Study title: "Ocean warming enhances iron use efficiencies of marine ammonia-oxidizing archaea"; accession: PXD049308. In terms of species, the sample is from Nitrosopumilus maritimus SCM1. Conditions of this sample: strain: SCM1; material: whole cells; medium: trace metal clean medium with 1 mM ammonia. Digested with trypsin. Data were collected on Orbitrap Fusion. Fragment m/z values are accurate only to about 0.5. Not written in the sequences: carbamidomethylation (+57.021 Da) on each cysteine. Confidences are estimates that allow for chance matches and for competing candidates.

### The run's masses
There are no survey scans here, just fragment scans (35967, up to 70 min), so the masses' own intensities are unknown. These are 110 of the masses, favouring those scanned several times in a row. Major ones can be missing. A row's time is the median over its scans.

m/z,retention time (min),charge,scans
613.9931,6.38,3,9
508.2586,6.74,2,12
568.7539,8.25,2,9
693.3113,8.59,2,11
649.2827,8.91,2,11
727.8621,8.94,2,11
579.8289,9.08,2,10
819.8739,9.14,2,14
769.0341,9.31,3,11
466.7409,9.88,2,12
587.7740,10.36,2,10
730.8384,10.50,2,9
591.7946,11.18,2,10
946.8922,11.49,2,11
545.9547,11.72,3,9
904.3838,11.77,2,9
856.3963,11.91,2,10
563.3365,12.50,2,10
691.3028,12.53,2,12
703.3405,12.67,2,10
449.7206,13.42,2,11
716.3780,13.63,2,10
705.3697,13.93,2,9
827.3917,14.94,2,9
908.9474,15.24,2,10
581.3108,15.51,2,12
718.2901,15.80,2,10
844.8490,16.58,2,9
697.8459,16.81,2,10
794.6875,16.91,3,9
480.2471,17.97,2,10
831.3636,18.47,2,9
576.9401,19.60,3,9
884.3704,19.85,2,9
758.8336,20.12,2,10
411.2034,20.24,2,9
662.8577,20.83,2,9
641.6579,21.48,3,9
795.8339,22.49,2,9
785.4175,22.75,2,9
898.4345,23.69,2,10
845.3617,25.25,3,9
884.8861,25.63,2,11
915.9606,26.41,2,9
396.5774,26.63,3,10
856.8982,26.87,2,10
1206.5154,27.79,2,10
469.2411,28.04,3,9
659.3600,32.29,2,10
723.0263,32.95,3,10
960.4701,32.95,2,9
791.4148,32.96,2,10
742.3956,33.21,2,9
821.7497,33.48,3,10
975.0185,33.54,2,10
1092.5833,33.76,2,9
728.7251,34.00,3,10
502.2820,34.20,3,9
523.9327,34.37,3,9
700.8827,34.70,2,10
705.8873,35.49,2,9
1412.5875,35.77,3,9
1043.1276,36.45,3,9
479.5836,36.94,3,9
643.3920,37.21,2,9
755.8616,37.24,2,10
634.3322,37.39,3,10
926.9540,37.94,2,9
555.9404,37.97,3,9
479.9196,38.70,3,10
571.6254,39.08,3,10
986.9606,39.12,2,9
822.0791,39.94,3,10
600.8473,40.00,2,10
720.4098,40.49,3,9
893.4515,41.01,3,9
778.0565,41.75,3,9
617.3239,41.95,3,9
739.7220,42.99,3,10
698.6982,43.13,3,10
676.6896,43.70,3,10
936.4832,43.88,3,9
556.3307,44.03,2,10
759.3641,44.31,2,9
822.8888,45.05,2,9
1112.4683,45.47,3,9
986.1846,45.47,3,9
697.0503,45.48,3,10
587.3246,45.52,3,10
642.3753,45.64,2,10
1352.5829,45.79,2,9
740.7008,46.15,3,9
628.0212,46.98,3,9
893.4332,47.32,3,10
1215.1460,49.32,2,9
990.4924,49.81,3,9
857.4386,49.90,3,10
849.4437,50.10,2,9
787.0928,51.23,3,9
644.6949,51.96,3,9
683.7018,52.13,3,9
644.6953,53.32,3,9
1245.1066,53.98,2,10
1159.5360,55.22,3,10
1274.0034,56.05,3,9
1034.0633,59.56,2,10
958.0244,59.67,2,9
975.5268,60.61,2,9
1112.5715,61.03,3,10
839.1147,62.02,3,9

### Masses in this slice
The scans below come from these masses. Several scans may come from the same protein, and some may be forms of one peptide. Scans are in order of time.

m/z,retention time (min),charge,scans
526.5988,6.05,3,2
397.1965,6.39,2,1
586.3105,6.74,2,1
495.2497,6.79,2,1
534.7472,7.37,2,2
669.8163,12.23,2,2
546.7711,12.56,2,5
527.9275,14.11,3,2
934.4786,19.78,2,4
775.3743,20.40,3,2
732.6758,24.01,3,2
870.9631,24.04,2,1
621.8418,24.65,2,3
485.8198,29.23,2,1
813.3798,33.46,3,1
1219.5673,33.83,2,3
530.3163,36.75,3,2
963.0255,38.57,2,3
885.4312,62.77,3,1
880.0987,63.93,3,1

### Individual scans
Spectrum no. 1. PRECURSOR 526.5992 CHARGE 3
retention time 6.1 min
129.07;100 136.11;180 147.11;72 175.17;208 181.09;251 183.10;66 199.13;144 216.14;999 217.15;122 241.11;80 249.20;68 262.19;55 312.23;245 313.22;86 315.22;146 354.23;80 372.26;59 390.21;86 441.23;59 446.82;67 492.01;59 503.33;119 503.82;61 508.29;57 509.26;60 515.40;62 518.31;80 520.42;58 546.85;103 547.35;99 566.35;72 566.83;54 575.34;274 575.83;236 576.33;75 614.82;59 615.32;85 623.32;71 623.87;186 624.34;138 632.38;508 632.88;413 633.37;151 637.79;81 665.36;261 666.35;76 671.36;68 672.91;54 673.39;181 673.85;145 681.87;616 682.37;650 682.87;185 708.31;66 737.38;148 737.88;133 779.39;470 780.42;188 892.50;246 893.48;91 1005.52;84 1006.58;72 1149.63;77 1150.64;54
Peaks accounted for: 175.17 y1 +R, 312.23 y2 +H, 441.23 y3 +E, 665.36 y5 +HS, 779.39 y6 +N, 390.21 y6²⁺, 892.50 y7 +I, 446.82 y7²⁺, 1005.52 y8 +L, 503.33 y8²⁺, 546.85 y9²⁺ +S, 1149.63 y10 +G, 575.34 y10²⁺, 632.38 y11²⁺ +N, 681.87 y12²⁺ +V, 216.14 b2 +SQ, 315.22 b3 +V, 566.35 y10-H2O²⁺, 623.32 y11-H2O²⁺, 672.91 y12-H2O²⁺, 199.13 b2-NH3, 666.35 y5 M+1, 780.42 y6 M+1, 893.48 y7 M+1, 1150.64 y10 M+1
Plausible peptides: {"SQVNGSLINHSEHR": 0.99}
Protein: Triosephosphate isomerase (tpiA, A9A2D5)

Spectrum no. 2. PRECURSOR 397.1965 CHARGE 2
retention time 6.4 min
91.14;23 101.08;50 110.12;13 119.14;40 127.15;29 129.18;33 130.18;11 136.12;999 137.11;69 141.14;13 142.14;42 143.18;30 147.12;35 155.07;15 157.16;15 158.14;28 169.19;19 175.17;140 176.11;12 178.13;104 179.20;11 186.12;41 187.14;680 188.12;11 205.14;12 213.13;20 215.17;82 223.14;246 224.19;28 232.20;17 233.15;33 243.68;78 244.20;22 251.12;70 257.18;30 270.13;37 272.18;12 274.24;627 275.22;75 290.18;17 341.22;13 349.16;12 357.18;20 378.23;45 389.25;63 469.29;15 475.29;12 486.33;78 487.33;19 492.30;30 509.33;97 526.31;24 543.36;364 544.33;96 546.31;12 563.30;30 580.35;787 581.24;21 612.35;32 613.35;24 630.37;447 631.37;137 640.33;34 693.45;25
Peaks accounted for: 175.17 y1 +R, 274.24 y2 +V, 389.25 y3 +D, 486.33 y4 +P, 243.68 y4²⁺, 543.36 y5 +G, 630.37 y6 +S, 251.12 b2 +YS, 158.14 y1-NH3, 257.18 y2-NH3, 526.31 y5-NH3, 612.35 y6-H2O, 233.15 b2-H2O, 223.14 a2, 492.30 a5, 487.33 y4 M+1, 544.33 y5 M+1, 631.37 y6 M+1
Plausible peptides: {"YSGPDVR": 0.99}
Protein: LTD domain-containing protein (Nmar_0616, A9A383)

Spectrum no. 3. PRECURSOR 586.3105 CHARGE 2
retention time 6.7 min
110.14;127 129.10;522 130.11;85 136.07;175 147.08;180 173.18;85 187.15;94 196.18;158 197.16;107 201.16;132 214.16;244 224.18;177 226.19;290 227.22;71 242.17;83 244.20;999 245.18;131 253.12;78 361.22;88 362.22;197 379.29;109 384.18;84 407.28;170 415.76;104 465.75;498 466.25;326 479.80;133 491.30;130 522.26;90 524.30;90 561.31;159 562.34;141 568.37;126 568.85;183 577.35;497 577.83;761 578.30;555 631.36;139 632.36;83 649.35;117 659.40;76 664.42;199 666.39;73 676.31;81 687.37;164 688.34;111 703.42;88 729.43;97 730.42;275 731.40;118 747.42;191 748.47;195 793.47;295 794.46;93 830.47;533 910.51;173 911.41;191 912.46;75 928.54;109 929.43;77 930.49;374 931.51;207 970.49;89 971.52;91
Peaks accounted for: 147.08 y1 +K, 244.20 y2 +P, 407.28 y3 +Y, 664.42 y6 +ASV, 793.47 y7 +E, 930.49 y8 +H, 465.75 y8²⁺, 242.17 b2 +QI, 379.29 b3 +H, 666.39 b6 +EAS, 928.54 b8 +VY, 129.10 y1-H2O, 226.19 y2-H2O, 224.18 b2-H2O, 361.22 b3-H2O, 362.22 b3-NH3, 491.30 b4-NH3, 561.31 b5-H2O, 649.35 b6-NH3, 747.42 b7-H2O, 748.47 b7-NH3, 910.51 b8-H2O, 911.41 b8-NH3, 214.16 a2, 577.35 prec-H2O²⁺, 110.14 H immonium, 136.07 Y immonium, 794.46 y7 M+1, 929.43 b8 M+1, 931.51 y8 M+1
Plausible peptides: {"QIHEASVYPK": 0.99}
Protein: LTD domain-containing protein (Nmar_0616, A9A383)

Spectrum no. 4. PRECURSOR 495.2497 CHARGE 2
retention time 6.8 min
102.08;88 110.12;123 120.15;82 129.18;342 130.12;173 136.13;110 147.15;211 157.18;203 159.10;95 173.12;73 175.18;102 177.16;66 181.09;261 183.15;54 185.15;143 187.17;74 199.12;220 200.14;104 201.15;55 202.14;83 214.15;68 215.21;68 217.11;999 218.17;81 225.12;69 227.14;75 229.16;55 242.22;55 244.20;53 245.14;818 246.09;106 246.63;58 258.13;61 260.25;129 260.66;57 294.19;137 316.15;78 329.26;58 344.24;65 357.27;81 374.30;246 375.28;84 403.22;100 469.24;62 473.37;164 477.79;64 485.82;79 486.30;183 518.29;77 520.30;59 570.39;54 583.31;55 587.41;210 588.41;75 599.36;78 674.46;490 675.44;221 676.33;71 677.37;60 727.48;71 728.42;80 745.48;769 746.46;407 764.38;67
Peaks accounted for: 147.15 y1 +K, 260.25 y2 +L, 374.30 y3 +N, 473.37 y4 +V, 587.41 y5 +N, 294.19 y5²⁺, 674.46 y6 +S, 745.48 y7 +A, 245.14 b2 +DE, 316.15 b3 +A, 403.22 b4 +S, 129.18 y1-H2O, 242.22 y2-H2O, 357.27 y3-NH3, 570.39 y5-NH3, 727.48 y7-H2O, 728.42 y7-NH3, 227.14 b2-H2O, 599.36 b6-NH3, 217.11 a2, 486.30 prec-H2O²⁺, 375.28 y3 M+1, 675.44 y6 M+1, 746.46 y7 M+1
Plausible peptides: {"DEASNVNLK": 0.99}
Protein: LTD domain-containing protein (Nmar_0616, A9A383)

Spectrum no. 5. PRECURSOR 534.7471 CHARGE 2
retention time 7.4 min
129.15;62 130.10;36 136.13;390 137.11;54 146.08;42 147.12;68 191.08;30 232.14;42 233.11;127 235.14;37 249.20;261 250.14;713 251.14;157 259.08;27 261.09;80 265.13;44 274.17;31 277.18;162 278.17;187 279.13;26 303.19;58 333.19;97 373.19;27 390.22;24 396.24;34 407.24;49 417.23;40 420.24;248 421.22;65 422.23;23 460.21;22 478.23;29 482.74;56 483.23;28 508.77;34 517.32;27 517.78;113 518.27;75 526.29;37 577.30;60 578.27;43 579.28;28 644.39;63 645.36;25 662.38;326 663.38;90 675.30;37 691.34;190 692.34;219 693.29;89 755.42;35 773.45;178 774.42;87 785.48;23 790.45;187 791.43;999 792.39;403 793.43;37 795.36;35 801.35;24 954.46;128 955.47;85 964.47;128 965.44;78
Peaks accounted for: 147.12 y1 +K, 333.19 y3 +GE, 420.24 y4 +S, 662.38 y6 +EI, 791.43 y7 +E, 396.24 y7²⁺, 954.46 y8 +Y, 278.17 b2 +NY, 407.24 b3 +E, 129.15 y1-H2O, 644.39 y6-H2O, 773.45 y7-H2O, 261.09 b2-NH3, 390.22 b3-NH3, 518.27 b4-H2O, 250.14 a2, 136.13 Y immonium, 421.22 y4 M+1, 663.38 y6 M+1, 792.39 y7 M+1, 955.47 y8 M+1
Plausible peptides: {"NYEEISGEK": 0.99}
Protein: Triosephosphate isomerase (tpiA, A9A2D5)

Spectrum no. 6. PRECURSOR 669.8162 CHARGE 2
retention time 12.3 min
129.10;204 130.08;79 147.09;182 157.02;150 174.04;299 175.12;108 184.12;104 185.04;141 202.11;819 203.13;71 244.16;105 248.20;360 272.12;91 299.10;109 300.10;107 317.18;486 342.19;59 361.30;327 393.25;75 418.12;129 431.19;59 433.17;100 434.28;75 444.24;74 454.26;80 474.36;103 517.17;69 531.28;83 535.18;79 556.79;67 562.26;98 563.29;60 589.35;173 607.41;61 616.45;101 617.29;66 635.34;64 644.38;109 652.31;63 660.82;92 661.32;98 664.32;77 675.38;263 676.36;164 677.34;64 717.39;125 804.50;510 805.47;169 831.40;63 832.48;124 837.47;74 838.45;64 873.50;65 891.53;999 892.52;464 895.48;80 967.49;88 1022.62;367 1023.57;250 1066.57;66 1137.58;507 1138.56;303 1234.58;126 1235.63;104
Peaks accounted for: 147.09 y1 +K, 248.20 y2 +T, 361.30 y3 +I, 474.36 y4 +I, 589.35 y5 +D, 717.39 y6 +Q, 804.50 y7 +S, 891.53 y8 +S, 1022.62 y9 +M, 1137.58 y10 +D, 202.11 b2 +NS, 317.18 b3 +D, 535.18 b5 +MS, 129.10 y1-H2O, 873.50 y8-H2O, 184.12 b2-H2O, 185.04 b2-NH3, 299.10 b3-H2O, 431.19 b4-NH3, 517.17 b5-H2O, 174.04 a2, 660.82 prec-H2O²⁺, 805.47 y7 M+1, 892.52 y8 M+1, 1023.57 y9 M+1, 1138.56 y10 M+1
Plausible peptides: {"NSDMSSQDIITK": 0.99}
Protein: THUMP domain protein (Nmar_1428, A9A3R2)

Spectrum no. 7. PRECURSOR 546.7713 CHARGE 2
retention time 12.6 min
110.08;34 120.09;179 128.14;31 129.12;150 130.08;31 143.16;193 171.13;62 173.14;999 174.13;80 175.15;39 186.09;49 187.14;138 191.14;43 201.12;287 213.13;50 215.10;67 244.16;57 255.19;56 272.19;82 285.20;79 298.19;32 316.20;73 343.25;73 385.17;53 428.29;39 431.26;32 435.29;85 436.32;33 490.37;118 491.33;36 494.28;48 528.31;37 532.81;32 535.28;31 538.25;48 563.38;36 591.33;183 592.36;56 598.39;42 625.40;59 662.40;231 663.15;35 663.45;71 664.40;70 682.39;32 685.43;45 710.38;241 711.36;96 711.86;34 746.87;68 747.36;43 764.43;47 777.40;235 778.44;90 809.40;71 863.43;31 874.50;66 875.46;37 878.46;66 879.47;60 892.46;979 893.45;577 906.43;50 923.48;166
Peaks accounted for: 175.15 y1 +R, 272.19 y2 +P, 343.25 y3 +A, 490.37 y4 +F, 591.33 y5 +T, 662.40 y6 +A, 777.40 y7 +D, 892.46 y8 +D, 201.12 b2 +TV, 316.20 b3 +D, 431.26 b4 +D, 255.19 y2-NH3, 874.50 y8-H2O, 298.19 b3-H2O, 173.14 a2, 120.09 F immonium, 491.33 y4 M+1, 592.36 y5 M+1, 778.44 y7 M+1, 893.45 y8 M+1
Plausible peptides: {"TVDDATFAPR": 0.99}
Protein: LTD domain-containing protein (Nmar_0616, A9A383)

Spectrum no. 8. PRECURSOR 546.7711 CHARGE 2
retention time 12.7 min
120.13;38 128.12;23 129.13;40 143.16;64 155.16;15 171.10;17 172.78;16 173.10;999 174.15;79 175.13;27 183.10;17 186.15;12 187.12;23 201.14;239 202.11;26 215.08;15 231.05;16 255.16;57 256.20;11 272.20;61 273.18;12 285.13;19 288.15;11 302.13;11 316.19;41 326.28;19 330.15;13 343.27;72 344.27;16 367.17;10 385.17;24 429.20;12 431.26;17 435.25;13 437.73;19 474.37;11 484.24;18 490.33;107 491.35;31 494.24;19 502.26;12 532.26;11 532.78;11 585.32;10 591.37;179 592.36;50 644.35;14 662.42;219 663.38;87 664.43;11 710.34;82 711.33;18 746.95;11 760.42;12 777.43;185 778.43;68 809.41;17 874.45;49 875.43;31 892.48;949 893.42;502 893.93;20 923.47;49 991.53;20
Same precursor as scan 7 and at about the same time. The peaks in common include scan 7's y1, y2, y3, y4, y5, y6, y7 and y8.
Peaks accounted for: 175.13 y1 +R, 272.20 y2 +P, 343.27 y3 +A, 490.33 y4 +F, 591.37 y5 +T, 662.42 y6 +A, 777.43 y7 +D, 892.48 y8 +D, 201.14 b2 +TV, 316.19 b3 +D, 255.16 y2-NH3, 874.45 y8-H2O, 173.10 a2, 120.13 F immonium, 491.35 y4 M+1, 592.36 y5 M+1, 663.38 y6 M+1, 778.43 y7 M+1, 893.42 y8 M+1
Plausible peptides: {"TVDDATFAPR": 0.99}
Protein: LTD domain-containing protein (Nmar_0616, A9A383)

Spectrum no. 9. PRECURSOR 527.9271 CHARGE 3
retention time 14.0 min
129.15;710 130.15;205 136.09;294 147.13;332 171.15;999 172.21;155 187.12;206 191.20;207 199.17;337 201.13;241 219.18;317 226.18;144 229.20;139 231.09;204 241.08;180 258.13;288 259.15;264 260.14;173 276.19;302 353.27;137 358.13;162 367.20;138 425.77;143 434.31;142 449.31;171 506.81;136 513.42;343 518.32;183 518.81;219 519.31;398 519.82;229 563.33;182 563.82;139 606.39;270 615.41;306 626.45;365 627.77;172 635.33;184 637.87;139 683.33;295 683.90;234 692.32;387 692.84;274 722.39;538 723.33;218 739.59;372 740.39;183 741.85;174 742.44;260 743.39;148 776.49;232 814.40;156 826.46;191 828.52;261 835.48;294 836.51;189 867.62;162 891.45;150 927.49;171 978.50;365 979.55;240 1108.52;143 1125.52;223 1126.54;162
Peaks accounted for: 147.13 y1 +K, 276.19 y2 +E, 519.31 y4 +KD, 606.39 y5 +S, 776.49 y7 +GI, 891.45 y8 +D, 978.50 y9 +S, 1125.52 y10 +F, 563.33 y10²⁺, 627.77 y11²⁺ +E, 692.32 y12²⁺ +E, 741.85 y13²⁺ +V, 199.17 b2 +VV, 129.15 y1-H2O, 258.13 y2-H2O, 1108.52 y10-NH3, 171.15 a2, 979.55 y9 M+1, 1126.54 y10 M+1
Plausible peptides: {"VVEEFSDGISKDEK": 0.99}
Protein: THUMP domain protein (Nmar_1428, A9A3R2)

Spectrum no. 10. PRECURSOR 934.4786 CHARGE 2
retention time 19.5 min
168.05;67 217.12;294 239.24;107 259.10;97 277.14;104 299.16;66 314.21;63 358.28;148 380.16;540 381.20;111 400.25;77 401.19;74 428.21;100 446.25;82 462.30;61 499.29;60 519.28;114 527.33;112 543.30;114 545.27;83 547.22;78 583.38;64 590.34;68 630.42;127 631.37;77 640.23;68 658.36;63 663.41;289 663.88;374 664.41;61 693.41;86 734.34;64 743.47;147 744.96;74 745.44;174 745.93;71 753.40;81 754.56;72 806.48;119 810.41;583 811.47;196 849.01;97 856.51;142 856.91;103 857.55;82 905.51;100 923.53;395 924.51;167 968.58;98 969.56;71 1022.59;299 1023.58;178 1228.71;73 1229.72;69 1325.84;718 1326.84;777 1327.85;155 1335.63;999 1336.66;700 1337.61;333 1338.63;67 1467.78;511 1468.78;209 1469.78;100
Peaks accounted for: 358.28 y3 +PNK, 630.42 y6 +SGK, 743.47 y7 +I, 856.51 y8 +I, 1228.71 y12, 1325.84 y13 +P, 663.41 y13²⁺, 744.96 y14²⁺ +Y, 217.12 b2 +SE, 380.16 b3 +Y, 640.23 b5 +YP, 543.30 b4 or y5, 381.20 b3 M+1, 1229.72 y12 M+1
Plausible peptides: {"SEYYPGDTVIISGKPNK": 0.99}
Protein: LTD domain-containing protein (Nmar_0616, A9A383)

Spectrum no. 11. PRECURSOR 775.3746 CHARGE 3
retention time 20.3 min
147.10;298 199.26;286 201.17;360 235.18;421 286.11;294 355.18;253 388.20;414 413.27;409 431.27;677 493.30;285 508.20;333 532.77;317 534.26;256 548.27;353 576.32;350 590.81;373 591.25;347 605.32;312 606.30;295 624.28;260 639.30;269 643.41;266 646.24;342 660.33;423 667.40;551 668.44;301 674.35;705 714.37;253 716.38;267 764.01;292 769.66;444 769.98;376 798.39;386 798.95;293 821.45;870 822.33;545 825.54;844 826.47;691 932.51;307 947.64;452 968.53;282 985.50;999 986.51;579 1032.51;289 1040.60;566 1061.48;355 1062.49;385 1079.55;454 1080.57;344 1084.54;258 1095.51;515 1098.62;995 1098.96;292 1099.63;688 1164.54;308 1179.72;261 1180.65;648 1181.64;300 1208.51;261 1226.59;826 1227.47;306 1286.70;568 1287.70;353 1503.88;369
Peaks accounted for: 147.10 y1 +K, 431.27 y4 +GQV, 667.40 y6 +HV, 825.54 y8 +GT, 985.50 y9 +C, 493.30 y9²⁺, 1098.96 y20²⁺, 674.35 b6, 388.20 b7²⁺ +T, 1079.55 b10 +CGS, 1226.59 b11 +F, 947.64 b17²⁺, 968.53 y9-NH3, 1208.51 b11-H2O, 413.27 y4-H2O or y8²⁺, 769.66 prec-H2O³⁺, 668.44 y6 M+1, 986.51 y9 M+1, 1080.57 b10 M+1, 1227.47 b11 M+1
Plausible peptides: {"KSDTEITCGSFICGTHVGQVK": 0.90}
Protein: LTD domain-containing protein (Nmar_0616, A9A383)

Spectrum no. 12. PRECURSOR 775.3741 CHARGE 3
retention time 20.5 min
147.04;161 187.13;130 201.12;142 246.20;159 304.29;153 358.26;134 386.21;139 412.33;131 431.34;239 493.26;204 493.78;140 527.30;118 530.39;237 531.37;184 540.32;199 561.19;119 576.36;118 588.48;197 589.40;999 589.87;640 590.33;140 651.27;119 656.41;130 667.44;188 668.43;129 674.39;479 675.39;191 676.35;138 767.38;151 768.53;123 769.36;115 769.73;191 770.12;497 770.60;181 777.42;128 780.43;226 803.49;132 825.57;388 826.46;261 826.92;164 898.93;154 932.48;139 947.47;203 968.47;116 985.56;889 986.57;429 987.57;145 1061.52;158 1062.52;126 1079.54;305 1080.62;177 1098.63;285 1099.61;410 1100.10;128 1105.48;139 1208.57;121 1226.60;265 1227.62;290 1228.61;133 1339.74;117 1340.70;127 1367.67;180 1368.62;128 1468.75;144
The same precursor as scan 11 and at about the same time. The peaks in common include scan 11's b10, b11, y1, y4, y6, y8, y9 and y9²⁺.
Peaks accounted for: 147.04 y1 +K, 246.20 y2 +V, 431.34 y4 +GQ, 530.39 y5 +V, 667.44 y6 +H, 768.53 y7 +T, 825.57 y8 +G, 985.56 y9 +C, 493.26 y9²⁺, 561.19 b5, 674.39 b6 +I, 1079.54 b10, 540.32 b10²⁺, 1226.60 b11 +F, 1339.74 b12 +I, 651.27 b18³⁺, 968.47 y9-NH3, 656.41 b6-H2O, 1061.52 b10-H2O, 1208.57 b11-H2O, 1098.63 y10 or y20²⁺, 675.39 b6 M+1, 826.46 y8 M+1, 986.57 y9 M+1, 1062.52 b10-H2O M+1, 1080.62 b10 M+1
Plausible peptides: {"KSDTEITCGSFICGTHVGQVK": 0.99}
Protein: LTD domain-containing protein (Nmar_0616, A9A383)

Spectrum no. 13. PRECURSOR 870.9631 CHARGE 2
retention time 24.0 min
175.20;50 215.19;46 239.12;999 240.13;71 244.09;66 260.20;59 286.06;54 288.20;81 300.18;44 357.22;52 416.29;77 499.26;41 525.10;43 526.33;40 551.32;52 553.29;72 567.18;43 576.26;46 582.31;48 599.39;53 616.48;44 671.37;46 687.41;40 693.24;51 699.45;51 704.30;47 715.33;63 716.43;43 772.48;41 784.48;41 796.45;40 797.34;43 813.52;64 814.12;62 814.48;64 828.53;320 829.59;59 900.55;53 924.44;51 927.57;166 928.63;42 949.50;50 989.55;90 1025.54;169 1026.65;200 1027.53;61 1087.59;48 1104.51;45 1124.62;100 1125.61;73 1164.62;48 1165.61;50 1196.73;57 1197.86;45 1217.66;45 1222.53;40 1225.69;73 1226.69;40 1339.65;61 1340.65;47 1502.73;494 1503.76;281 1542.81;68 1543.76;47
Peaks accounted for: 260.20 y2 +IK, 616.48 y5 +RVT, 828.53 y7 +PD, 927.57 y8 +V, 1026.65 y9 +V, 1196.73 y11 +GL, 813.52 y15²⁺, 244.09 b2 +DQ, 416.29 b4 +GD, 715.33 b7 +EGL, 796.45 b8-H2O, 797.34 b8-NH3, 687.41 a7, 829.59 y7 M+1, 928.63 y8 M+1, 1027.53 y9 M+1, 1197.86 y11 M+1
Plausible peptides: {"DQGDEGLVVPDRVTIK": 0.99}
Protein: LTD domain-containing protein (Nmar_0616, A9A383)

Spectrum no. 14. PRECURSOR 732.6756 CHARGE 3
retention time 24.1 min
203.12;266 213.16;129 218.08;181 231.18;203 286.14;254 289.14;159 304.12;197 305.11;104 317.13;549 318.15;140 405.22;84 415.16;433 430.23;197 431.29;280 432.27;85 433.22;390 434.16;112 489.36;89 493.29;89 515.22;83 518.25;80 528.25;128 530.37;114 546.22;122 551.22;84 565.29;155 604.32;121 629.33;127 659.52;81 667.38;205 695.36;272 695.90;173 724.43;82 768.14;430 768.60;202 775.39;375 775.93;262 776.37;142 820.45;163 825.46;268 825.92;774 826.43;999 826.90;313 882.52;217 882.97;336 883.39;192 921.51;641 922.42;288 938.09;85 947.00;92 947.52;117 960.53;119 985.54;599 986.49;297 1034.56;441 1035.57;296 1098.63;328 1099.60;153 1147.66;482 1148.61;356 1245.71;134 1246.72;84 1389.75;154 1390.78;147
Against scan 12, this peptide measures about 128.10 Da lighter. The peaks in common include that scan's y4, y5, y7, y8, y9 and y9²⁺. Moved by the same mass: that scan's b5 to 433.22 (b4 here), b6 to 546.22 (b5 here).
Peaks accounted for: 431.29 y4, 530.37 y5 +V, 768.60 y7 +TH, 825.46 y8 +G, 985.54 y9 +C, 493.29 y9²⁺, 1098.63 y10 +I, 1245.71 y11 +F, 1389.75 y13 +GS, 695.36 y13²⁺, 775.39 y14²⁺ +C, 825.92 y15²⁺ +T, 551.22 y15³⁺, 882.52 y16²⁺ +I, 947.00 y17²⁺ +E, 203.12 b2 +SD, 304.12 b3 +T, 433.22 b4 +E, 546.22 b5 +I, 938.09 y17-H2O²⁺, 286.14 b3-H2O, 415.16 b4-H2O, 528.25 b5-H2O, 629.33 b6-H2O, 405.22 a4, 518.25 a5, 432.27 y4 M+1, 434.16 b4 M+1, 986.49 y9 M+1, 1099.60 y10 M+1, 1246.72 y11 M+1, 1390.78 y13 M+1
Plausible peptides: {"SDTEITCGSFICGTHVGQVK": 0.99}
Protein: LTD domain-containing protein (Nmar_0616, A9A383)

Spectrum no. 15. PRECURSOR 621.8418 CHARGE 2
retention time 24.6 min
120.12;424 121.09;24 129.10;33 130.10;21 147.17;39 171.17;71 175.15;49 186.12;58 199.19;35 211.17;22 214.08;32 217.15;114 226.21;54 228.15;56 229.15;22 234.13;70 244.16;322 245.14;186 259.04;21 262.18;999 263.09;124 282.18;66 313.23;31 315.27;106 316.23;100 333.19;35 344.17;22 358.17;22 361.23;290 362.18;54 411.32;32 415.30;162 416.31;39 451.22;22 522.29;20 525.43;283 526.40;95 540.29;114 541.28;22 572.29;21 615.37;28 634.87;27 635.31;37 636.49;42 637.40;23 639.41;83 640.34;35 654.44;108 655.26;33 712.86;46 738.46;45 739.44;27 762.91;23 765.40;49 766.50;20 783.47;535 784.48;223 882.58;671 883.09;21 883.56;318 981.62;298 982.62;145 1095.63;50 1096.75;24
Peaks accounted for: 147.17 y1 +K, 315.27 y3 +AP, 525.43 y5 +PL, 654.44 y6 +E, 783.47 y7 +E, 882.58 y8 +V, 981.62 y9 +V, 1095.63 y10 +N, 262.18 b2 +FN, 361.23 b3 +V, 129.10 y1-H2O, 226.21 y2-H2O, 411.32 y4-NH3, 636.49 y6-H2O, 765.40 y7-H2O, 344.17 b3-NH3, 572.29 b5-NH3, 234.13 a2, 333.19 a3, 244.16 y2 or b2-H2O, 362.18 b3 M+1, 526.40 y5 M+1, 655.26 y6 M+1, 784.48 y7 M+1, 982.62 y9 M+1
Plausible peptides: {"FNVVEEPLAPK": 0.99}
Protein: LTD domain-containing protein (Nmar_0616, A9A383)

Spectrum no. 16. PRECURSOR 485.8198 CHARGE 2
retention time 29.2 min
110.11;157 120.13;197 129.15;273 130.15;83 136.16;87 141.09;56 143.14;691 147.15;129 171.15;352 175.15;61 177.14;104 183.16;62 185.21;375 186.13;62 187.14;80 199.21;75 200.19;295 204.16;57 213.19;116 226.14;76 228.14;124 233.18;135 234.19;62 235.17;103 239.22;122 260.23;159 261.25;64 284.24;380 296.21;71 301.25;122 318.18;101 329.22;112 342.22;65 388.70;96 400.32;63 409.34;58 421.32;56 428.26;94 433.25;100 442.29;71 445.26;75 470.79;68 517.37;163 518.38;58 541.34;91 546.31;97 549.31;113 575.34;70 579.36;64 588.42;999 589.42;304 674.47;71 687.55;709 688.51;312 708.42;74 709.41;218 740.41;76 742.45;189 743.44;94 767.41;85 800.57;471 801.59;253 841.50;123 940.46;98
Peaks accounted for: 147.15 y1 +K, 260.23 y2 +I, 517.37 y5 +SGI, 588.42 y6 +A, 687.55 y7 +V, 800.57 y8 +L, 171.15 b2 +GI, 284.24 b3 +L, 541.34 b6 +VAS, 129.15 y1-H2O, 143.14 a2, 518.38 y5 M+1, 589.42 y6 M+1, 688.51 y7 M+1, 801.59 y8 M+1
Plausible peptides: {"GILVASGIIK": 0.99}
Protein: Triosephosphate isomerase (tpiA, A9A2D5)

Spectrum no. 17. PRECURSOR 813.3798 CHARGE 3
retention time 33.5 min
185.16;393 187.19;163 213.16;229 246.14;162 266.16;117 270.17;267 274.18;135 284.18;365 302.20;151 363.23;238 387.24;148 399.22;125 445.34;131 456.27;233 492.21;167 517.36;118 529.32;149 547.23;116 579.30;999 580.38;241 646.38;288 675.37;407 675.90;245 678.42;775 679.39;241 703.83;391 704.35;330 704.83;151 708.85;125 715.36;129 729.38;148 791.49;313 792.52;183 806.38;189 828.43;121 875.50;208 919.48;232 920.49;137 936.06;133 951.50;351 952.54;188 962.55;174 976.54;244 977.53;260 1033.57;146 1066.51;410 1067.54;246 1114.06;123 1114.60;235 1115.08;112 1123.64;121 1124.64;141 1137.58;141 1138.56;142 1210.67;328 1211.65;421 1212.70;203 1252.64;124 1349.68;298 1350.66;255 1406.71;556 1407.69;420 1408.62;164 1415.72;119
Peaks accounted for: 363.23 y3 +STR, 492.21 y4 +E, 579.30 y5 +S, 678.42 y6 +V, 791.49 y7 +L, 951.50 y8 +C, 1066.51 y9 +D, 1137.58 y10 +A, 1252.64 y11 +D, 1349.68 y12 +P, 675.37 y12²⁺, 1406.71 y13 +G, 703.83 y13²⁺, 187.19 b2 +VS, 274.18 b3 +S, 547.23 b6 +ESG, 646.38 b7 +V, 806.38 b8 +C, 919.48 b9 +I, 529.32 b6-H2O, 1123.64 b22-H2O²⁺, 580.38 y5 M+1, 679.39 y6 M+1, 792.52 y7 M+1, 920.49 b9 M+1, 952.54 y8 M+1, 1067.54 y9 M+1, 1350.66 y12 M+1, 1407.69 y13 M+1
Plausible peptides: {"VSSESGVCIIGPDADCLVSESTR": 0.99}
Protein: LTD domain-containing protein (Nmar_0616, A9A383)

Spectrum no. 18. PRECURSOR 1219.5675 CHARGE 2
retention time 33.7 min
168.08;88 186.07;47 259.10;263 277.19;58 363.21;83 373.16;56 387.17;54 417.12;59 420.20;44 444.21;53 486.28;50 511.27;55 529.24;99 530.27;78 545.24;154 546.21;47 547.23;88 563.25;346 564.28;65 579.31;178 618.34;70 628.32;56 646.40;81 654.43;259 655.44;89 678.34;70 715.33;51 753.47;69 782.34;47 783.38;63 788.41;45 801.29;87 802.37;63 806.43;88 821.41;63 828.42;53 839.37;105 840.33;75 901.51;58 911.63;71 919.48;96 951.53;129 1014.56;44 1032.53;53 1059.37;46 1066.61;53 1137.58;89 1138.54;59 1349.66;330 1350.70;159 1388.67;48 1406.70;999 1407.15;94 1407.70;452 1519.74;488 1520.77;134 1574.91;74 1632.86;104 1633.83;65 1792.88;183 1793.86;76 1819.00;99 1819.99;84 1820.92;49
Same neutral mass as scan 17, at another charge and at about the same time. The peaks in common include scan 17's y3, y5, y6, y8, y9, y10, y12 and y13.
Peaks accounted for: 363.21 y3 +STR, 579.31 y5 +SE, 678.34 y6 +V, 951.53 y8 +CL, 1066.61 y9 +D, 1137.58 y10 +A, 1349.66 y12 +PD, 1406.70 y13 +G, 1519.74 y14 +I, 1632.86 y15 +I, 1792.88 y16 +C, 547.23 b6, 646.40 b7 +V, 806.43 b8 +C, 919.48 b9 +I, 1032.53 b10 +I, 259.10 y2-NH3, 1388.67 y13-H2O, 529.24 b6-H2O, 628.32 b7-H2O, 788.41 b8-H2O, 901.51 b9-H2O, 1014.56 b10-H2O, 618.34 a7, 1138.54 y10 M+1, 1350.70 y12 M+1, 1520.77 y14 M+1, 1633.83 y15 M+1, 1793.86 y16 M+1
Plausible peptides: {"VSSESGVCIIGPDADCLVSESTR": 0.99}
Protein: LTD domain-containing protein (Nmar_0616, A9A383)

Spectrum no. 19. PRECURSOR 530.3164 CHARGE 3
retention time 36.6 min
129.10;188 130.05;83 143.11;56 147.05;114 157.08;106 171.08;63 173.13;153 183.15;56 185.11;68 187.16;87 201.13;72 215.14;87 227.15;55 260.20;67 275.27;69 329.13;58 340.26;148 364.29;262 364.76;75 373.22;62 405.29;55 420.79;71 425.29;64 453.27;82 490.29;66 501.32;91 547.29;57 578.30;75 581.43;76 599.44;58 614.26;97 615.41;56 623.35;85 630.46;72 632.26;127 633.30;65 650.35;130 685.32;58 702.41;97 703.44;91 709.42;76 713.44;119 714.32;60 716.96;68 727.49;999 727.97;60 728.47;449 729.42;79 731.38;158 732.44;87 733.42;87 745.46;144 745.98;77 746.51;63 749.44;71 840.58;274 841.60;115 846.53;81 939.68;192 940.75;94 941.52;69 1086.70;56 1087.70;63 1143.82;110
Peaks accounted for: 147.05 y1 +K, 275.27 y2 +K, 501.32 y4 +LL, 630.46 y5 +E, 727.49 y6 +P, 364.29 y6²⁺, 840.58 y7 +I, 420.79 y7²⁺, 939.68 y8 +V, 1086.70 y9 +F, 1143.82 y10 +G, 623.35 y11²⁺ +T, 716.96 y13²⁺ +ST, 745.46 y14²⁺ +G, 157.08 b2 +VG, 173.13 b4²⁺ +ST, 650.35 b7 +TGF, 749.44 b8 +V, 709.42 y6-H2O, 731.38 b8-H2O, 129.10 a2 or y1-H2O, 732.44 b8-H2O M+1, 841.60 y7 M+1, 940.75 y8 M+1
Plausible peptides: {"VGSTTGFVIPELLKK": 0.99}
Protein: Triosephosphate isomerase (tpiA, A9A2D5)

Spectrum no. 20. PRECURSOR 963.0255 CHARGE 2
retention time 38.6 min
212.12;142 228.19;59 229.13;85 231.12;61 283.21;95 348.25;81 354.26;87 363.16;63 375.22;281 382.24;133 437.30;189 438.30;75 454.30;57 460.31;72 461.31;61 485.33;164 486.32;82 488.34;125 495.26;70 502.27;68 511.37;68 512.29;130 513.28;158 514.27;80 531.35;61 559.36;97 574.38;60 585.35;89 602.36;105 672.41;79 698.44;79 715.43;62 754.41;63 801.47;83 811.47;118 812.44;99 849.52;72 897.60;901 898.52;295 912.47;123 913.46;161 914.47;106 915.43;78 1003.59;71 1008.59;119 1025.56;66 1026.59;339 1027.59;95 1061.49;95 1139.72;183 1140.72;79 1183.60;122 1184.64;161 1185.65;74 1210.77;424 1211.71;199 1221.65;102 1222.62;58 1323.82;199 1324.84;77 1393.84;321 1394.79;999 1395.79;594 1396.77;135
Peaks accounted for: 348.25 y4, 461.31 y5 +I, 897.60 y9, 1026.59 y10 +E, 1139.72 y11 +I, 1210.77 y12 +A, 1323.82 y13 +I, 849.52 y16²⁺ +PNY, 228.19 b2 +LN, 602.36 b5 +PNY, 715.43 b6 +I, 1008.59 y10-H2O, 585.35 b5-NH3, 698.44 b6-NH3, 898.52 y9 M+1, 1027.59 y10 M+1, 1140.72 y11 M+1, 1211.71 y12 M+1, 1324.84 y13 M+1
Plausible peptides: {"LNPNYIAIEPPELIGSGK": 0.99}
Protein: Triosephosphate isomerase (tpiA, A9A2D5)

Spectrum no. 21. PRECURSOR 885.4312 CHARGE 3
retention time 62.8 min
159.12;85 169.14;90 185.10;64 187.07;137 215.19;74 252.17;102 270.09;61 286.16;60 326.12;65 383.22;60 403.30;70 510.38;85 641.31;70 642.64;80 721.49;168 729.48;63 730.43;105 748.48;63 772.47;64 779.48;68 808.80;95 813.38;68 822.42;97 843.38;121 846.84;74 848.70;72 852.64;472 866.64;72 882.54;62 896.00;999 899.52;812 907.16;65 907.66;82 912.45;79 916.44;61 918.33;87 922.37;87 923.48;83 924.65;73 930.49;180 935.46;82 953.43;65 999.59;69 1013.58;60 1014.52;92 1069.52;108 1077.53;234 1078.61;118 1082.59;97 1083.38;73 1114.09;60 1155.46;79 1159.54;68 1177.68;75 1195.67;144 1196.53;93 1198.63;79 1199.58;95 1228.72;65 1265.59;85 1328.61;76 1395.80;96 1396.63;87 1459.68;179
Peaks accounted for: 510.38 y4, 843.38 y7 +EGM[+15.9949], 930.49 y8 +S, 1077.53 y9 +F, 1459.68 y13, 730.43 y13²⁺, 953.43 b9, 1082.59 b10 +E, 1195.67 b11 +L, 999.59 b19²⁺, 912.45 y8-H2O, 721.49 y13-H2O²⁺, 169.14 b2-NH3, 935.46 b9-H2O, 1177.68 b11-H2O, 215.19 a3, 1078.61 y9 M+1, 1196.53 b11 M+1
Plausible peptides: {"QGGEFSSLFELPATIFSEGM[+15.9949]YTVK": 0.90}
Protein: LTD domain-containing protein (Nmar_0616, A9A383)

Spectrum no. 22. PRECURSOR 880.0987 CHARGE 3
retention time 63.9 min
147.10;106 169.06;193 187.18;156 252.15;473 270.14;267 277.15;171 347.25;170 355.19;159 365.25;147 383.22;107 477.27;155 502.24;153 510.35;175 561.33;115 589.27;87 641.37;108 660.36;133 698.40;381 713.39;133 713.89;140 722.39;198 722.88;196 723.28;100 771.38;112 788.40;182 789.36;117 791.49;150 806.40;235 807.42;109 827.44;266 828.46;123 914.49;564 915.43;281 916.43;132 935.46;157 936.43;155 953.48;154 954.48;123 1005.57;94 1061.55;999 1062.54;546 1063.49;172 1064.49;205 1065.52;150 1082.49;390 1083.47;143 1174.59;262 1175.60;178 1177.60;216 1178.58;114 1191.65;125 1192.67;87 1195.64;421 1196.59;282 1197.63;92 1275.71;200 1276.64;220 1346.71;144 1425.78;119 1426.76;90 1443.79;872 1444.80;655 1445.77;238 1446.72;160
Relative to scan 21, the neutral mass is about 16.00 Da lighter. Shared peaks include scan 21's b9, b10, b11 and y4. Shifted by that mass, divided by the ion's charge: that scan's y7 to 827.44, y8 to 914.49, y9 to 1061.55, y13 to 1443.79, y13²⁺ to 722.39.
Peaks accounted for: 147.10 y1 +K, 347.25 y3 +TV, 510.35 y4 +Y, 641.37 y5 +M, 698.40 y6 +G, 827.44 y7 +E, 914.49 y8 +S, 1061.55 y9 +F, 1174.59 y10 +I, 1275.71 y11 +T, 1346.71 y12 +A, 1443.79 y13 +P, 722.39 y13²⁺, 806.40 b8, 953.48 b9 +F, 1082.49 b10 +E, 1195.64 b11 +L, 1425.78 y13-H2O, 713.39 y13-H2O²⁺, 355.19 b4-NH3, 502.24 b5-NH3, 589.27 b6-NH3, 788.40 b8-H2O, 935.46 b9-H2O, 1064.49 b10-H2O, 1177.60 b11-H2O, 807.42 b8 M+1, 828.46 y7 M+1, 915.43 y8 M+1, 1062.54 y9 M+1, 1083.47 b10 M+1, 1175.60 y10 M+1, 1196.59 b11 M+1, 1426.76 y13-H2O M+1, 1444.80 y13 M+1
Plausible peptides: {"QGGEFSSLFELPATIFSEGMYTVK": 0.99}
Protein: LTD domain-containing protein (Nmar_0616, A9A383)

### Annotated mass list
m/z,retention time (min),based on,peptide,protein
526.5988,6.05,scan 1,SQVNGSLINHSEHR,tpiA
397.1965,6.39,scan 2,YSGPDVR,LTD domain-containing protein (A9A383)
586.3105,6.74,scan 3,QIHEASVYPK,LTD domain-containing protein (A9A383)
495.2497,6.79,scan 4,DEASNVNLK,LTD domain-containing protein (A9A383)
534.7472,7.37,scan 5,NYEEISGEK,tpiA
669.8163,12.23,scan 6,NSDMSSQDIITK,THUMP domain protein (A9A3R2)
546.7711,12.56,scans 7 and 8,TVDDATFAPR,LTD domain-containing protein (A9A383)
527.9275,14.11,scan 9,VVEEFSDGISKDEK,THUMP domain protein (A9A3R2)
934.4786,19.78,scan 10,SEYYPGDTVIISGKPNK,LTD domain-containing protein (A9A383)
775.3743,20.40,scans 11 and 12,KSDTEITCGSFICGTHVGQVK,LTD domain-containing protein (A9A383)
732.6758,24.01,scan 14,SDTEITCGSFICGTHVGQVK,LTD domain-containing protein (A9A383)
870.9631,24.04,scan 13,DQGDEGLVVPDRVTIK,LTD domain-containing protein (A9A383)
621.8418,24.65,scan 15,FNVVEEPLAPK,LTD domain-containing protein (A9A383)
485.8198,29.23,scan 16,GILVASGIIK,tpiA
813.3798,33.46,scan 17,VSSESGVCIIGPDADCLVSESTR,LTD domain-containing protein (A9A383)
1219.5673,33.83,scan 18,VSSESGVCIIGPDADCLVSESTR,LTD domain-containing protein (A9A383)
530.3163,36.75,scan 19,VGSTTGFVIPELLKK,tpiA
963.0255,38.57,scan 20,LNPNYIAIEPPELIGSGK,tpiA
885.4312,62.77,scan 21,QGGEFSSLFELPATIFSEGM[+15.9949]YTVK,LTD domain-containing protein (A9A383)
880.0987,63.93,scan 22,QGGEFSSLFELPATIFSEGMYTVK,LTD domain-containing protein (A9A383)

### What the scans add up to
- Scans 1, 5, 16, 19 and 20: 5 peptides of Triosephosphate isomerase (tpiA, A9A2D5). These scans cover residues 8-16, 64-92, 128-145 and 193-202 of its 218 residues.
- Scans 2, 3, 4, 7, 8, 10, 11, 12, 13, 14, 15, 17, 18, 21 and 22: 11 peptides of LTD domain-containing protein (Nmar_0616, A9A383). These scans cover residues 757-772, 782-815, 850-866, 880-900, 941-951, 975-984, 996-1027 and 1047-1053 of its 1096 residues.
- Scans 6 and 9: 2 peptides of THUMP domain protein (Nmar_1428, A9A3R2). These scans cover residues 91-104 and 113-124 of its 173 residues.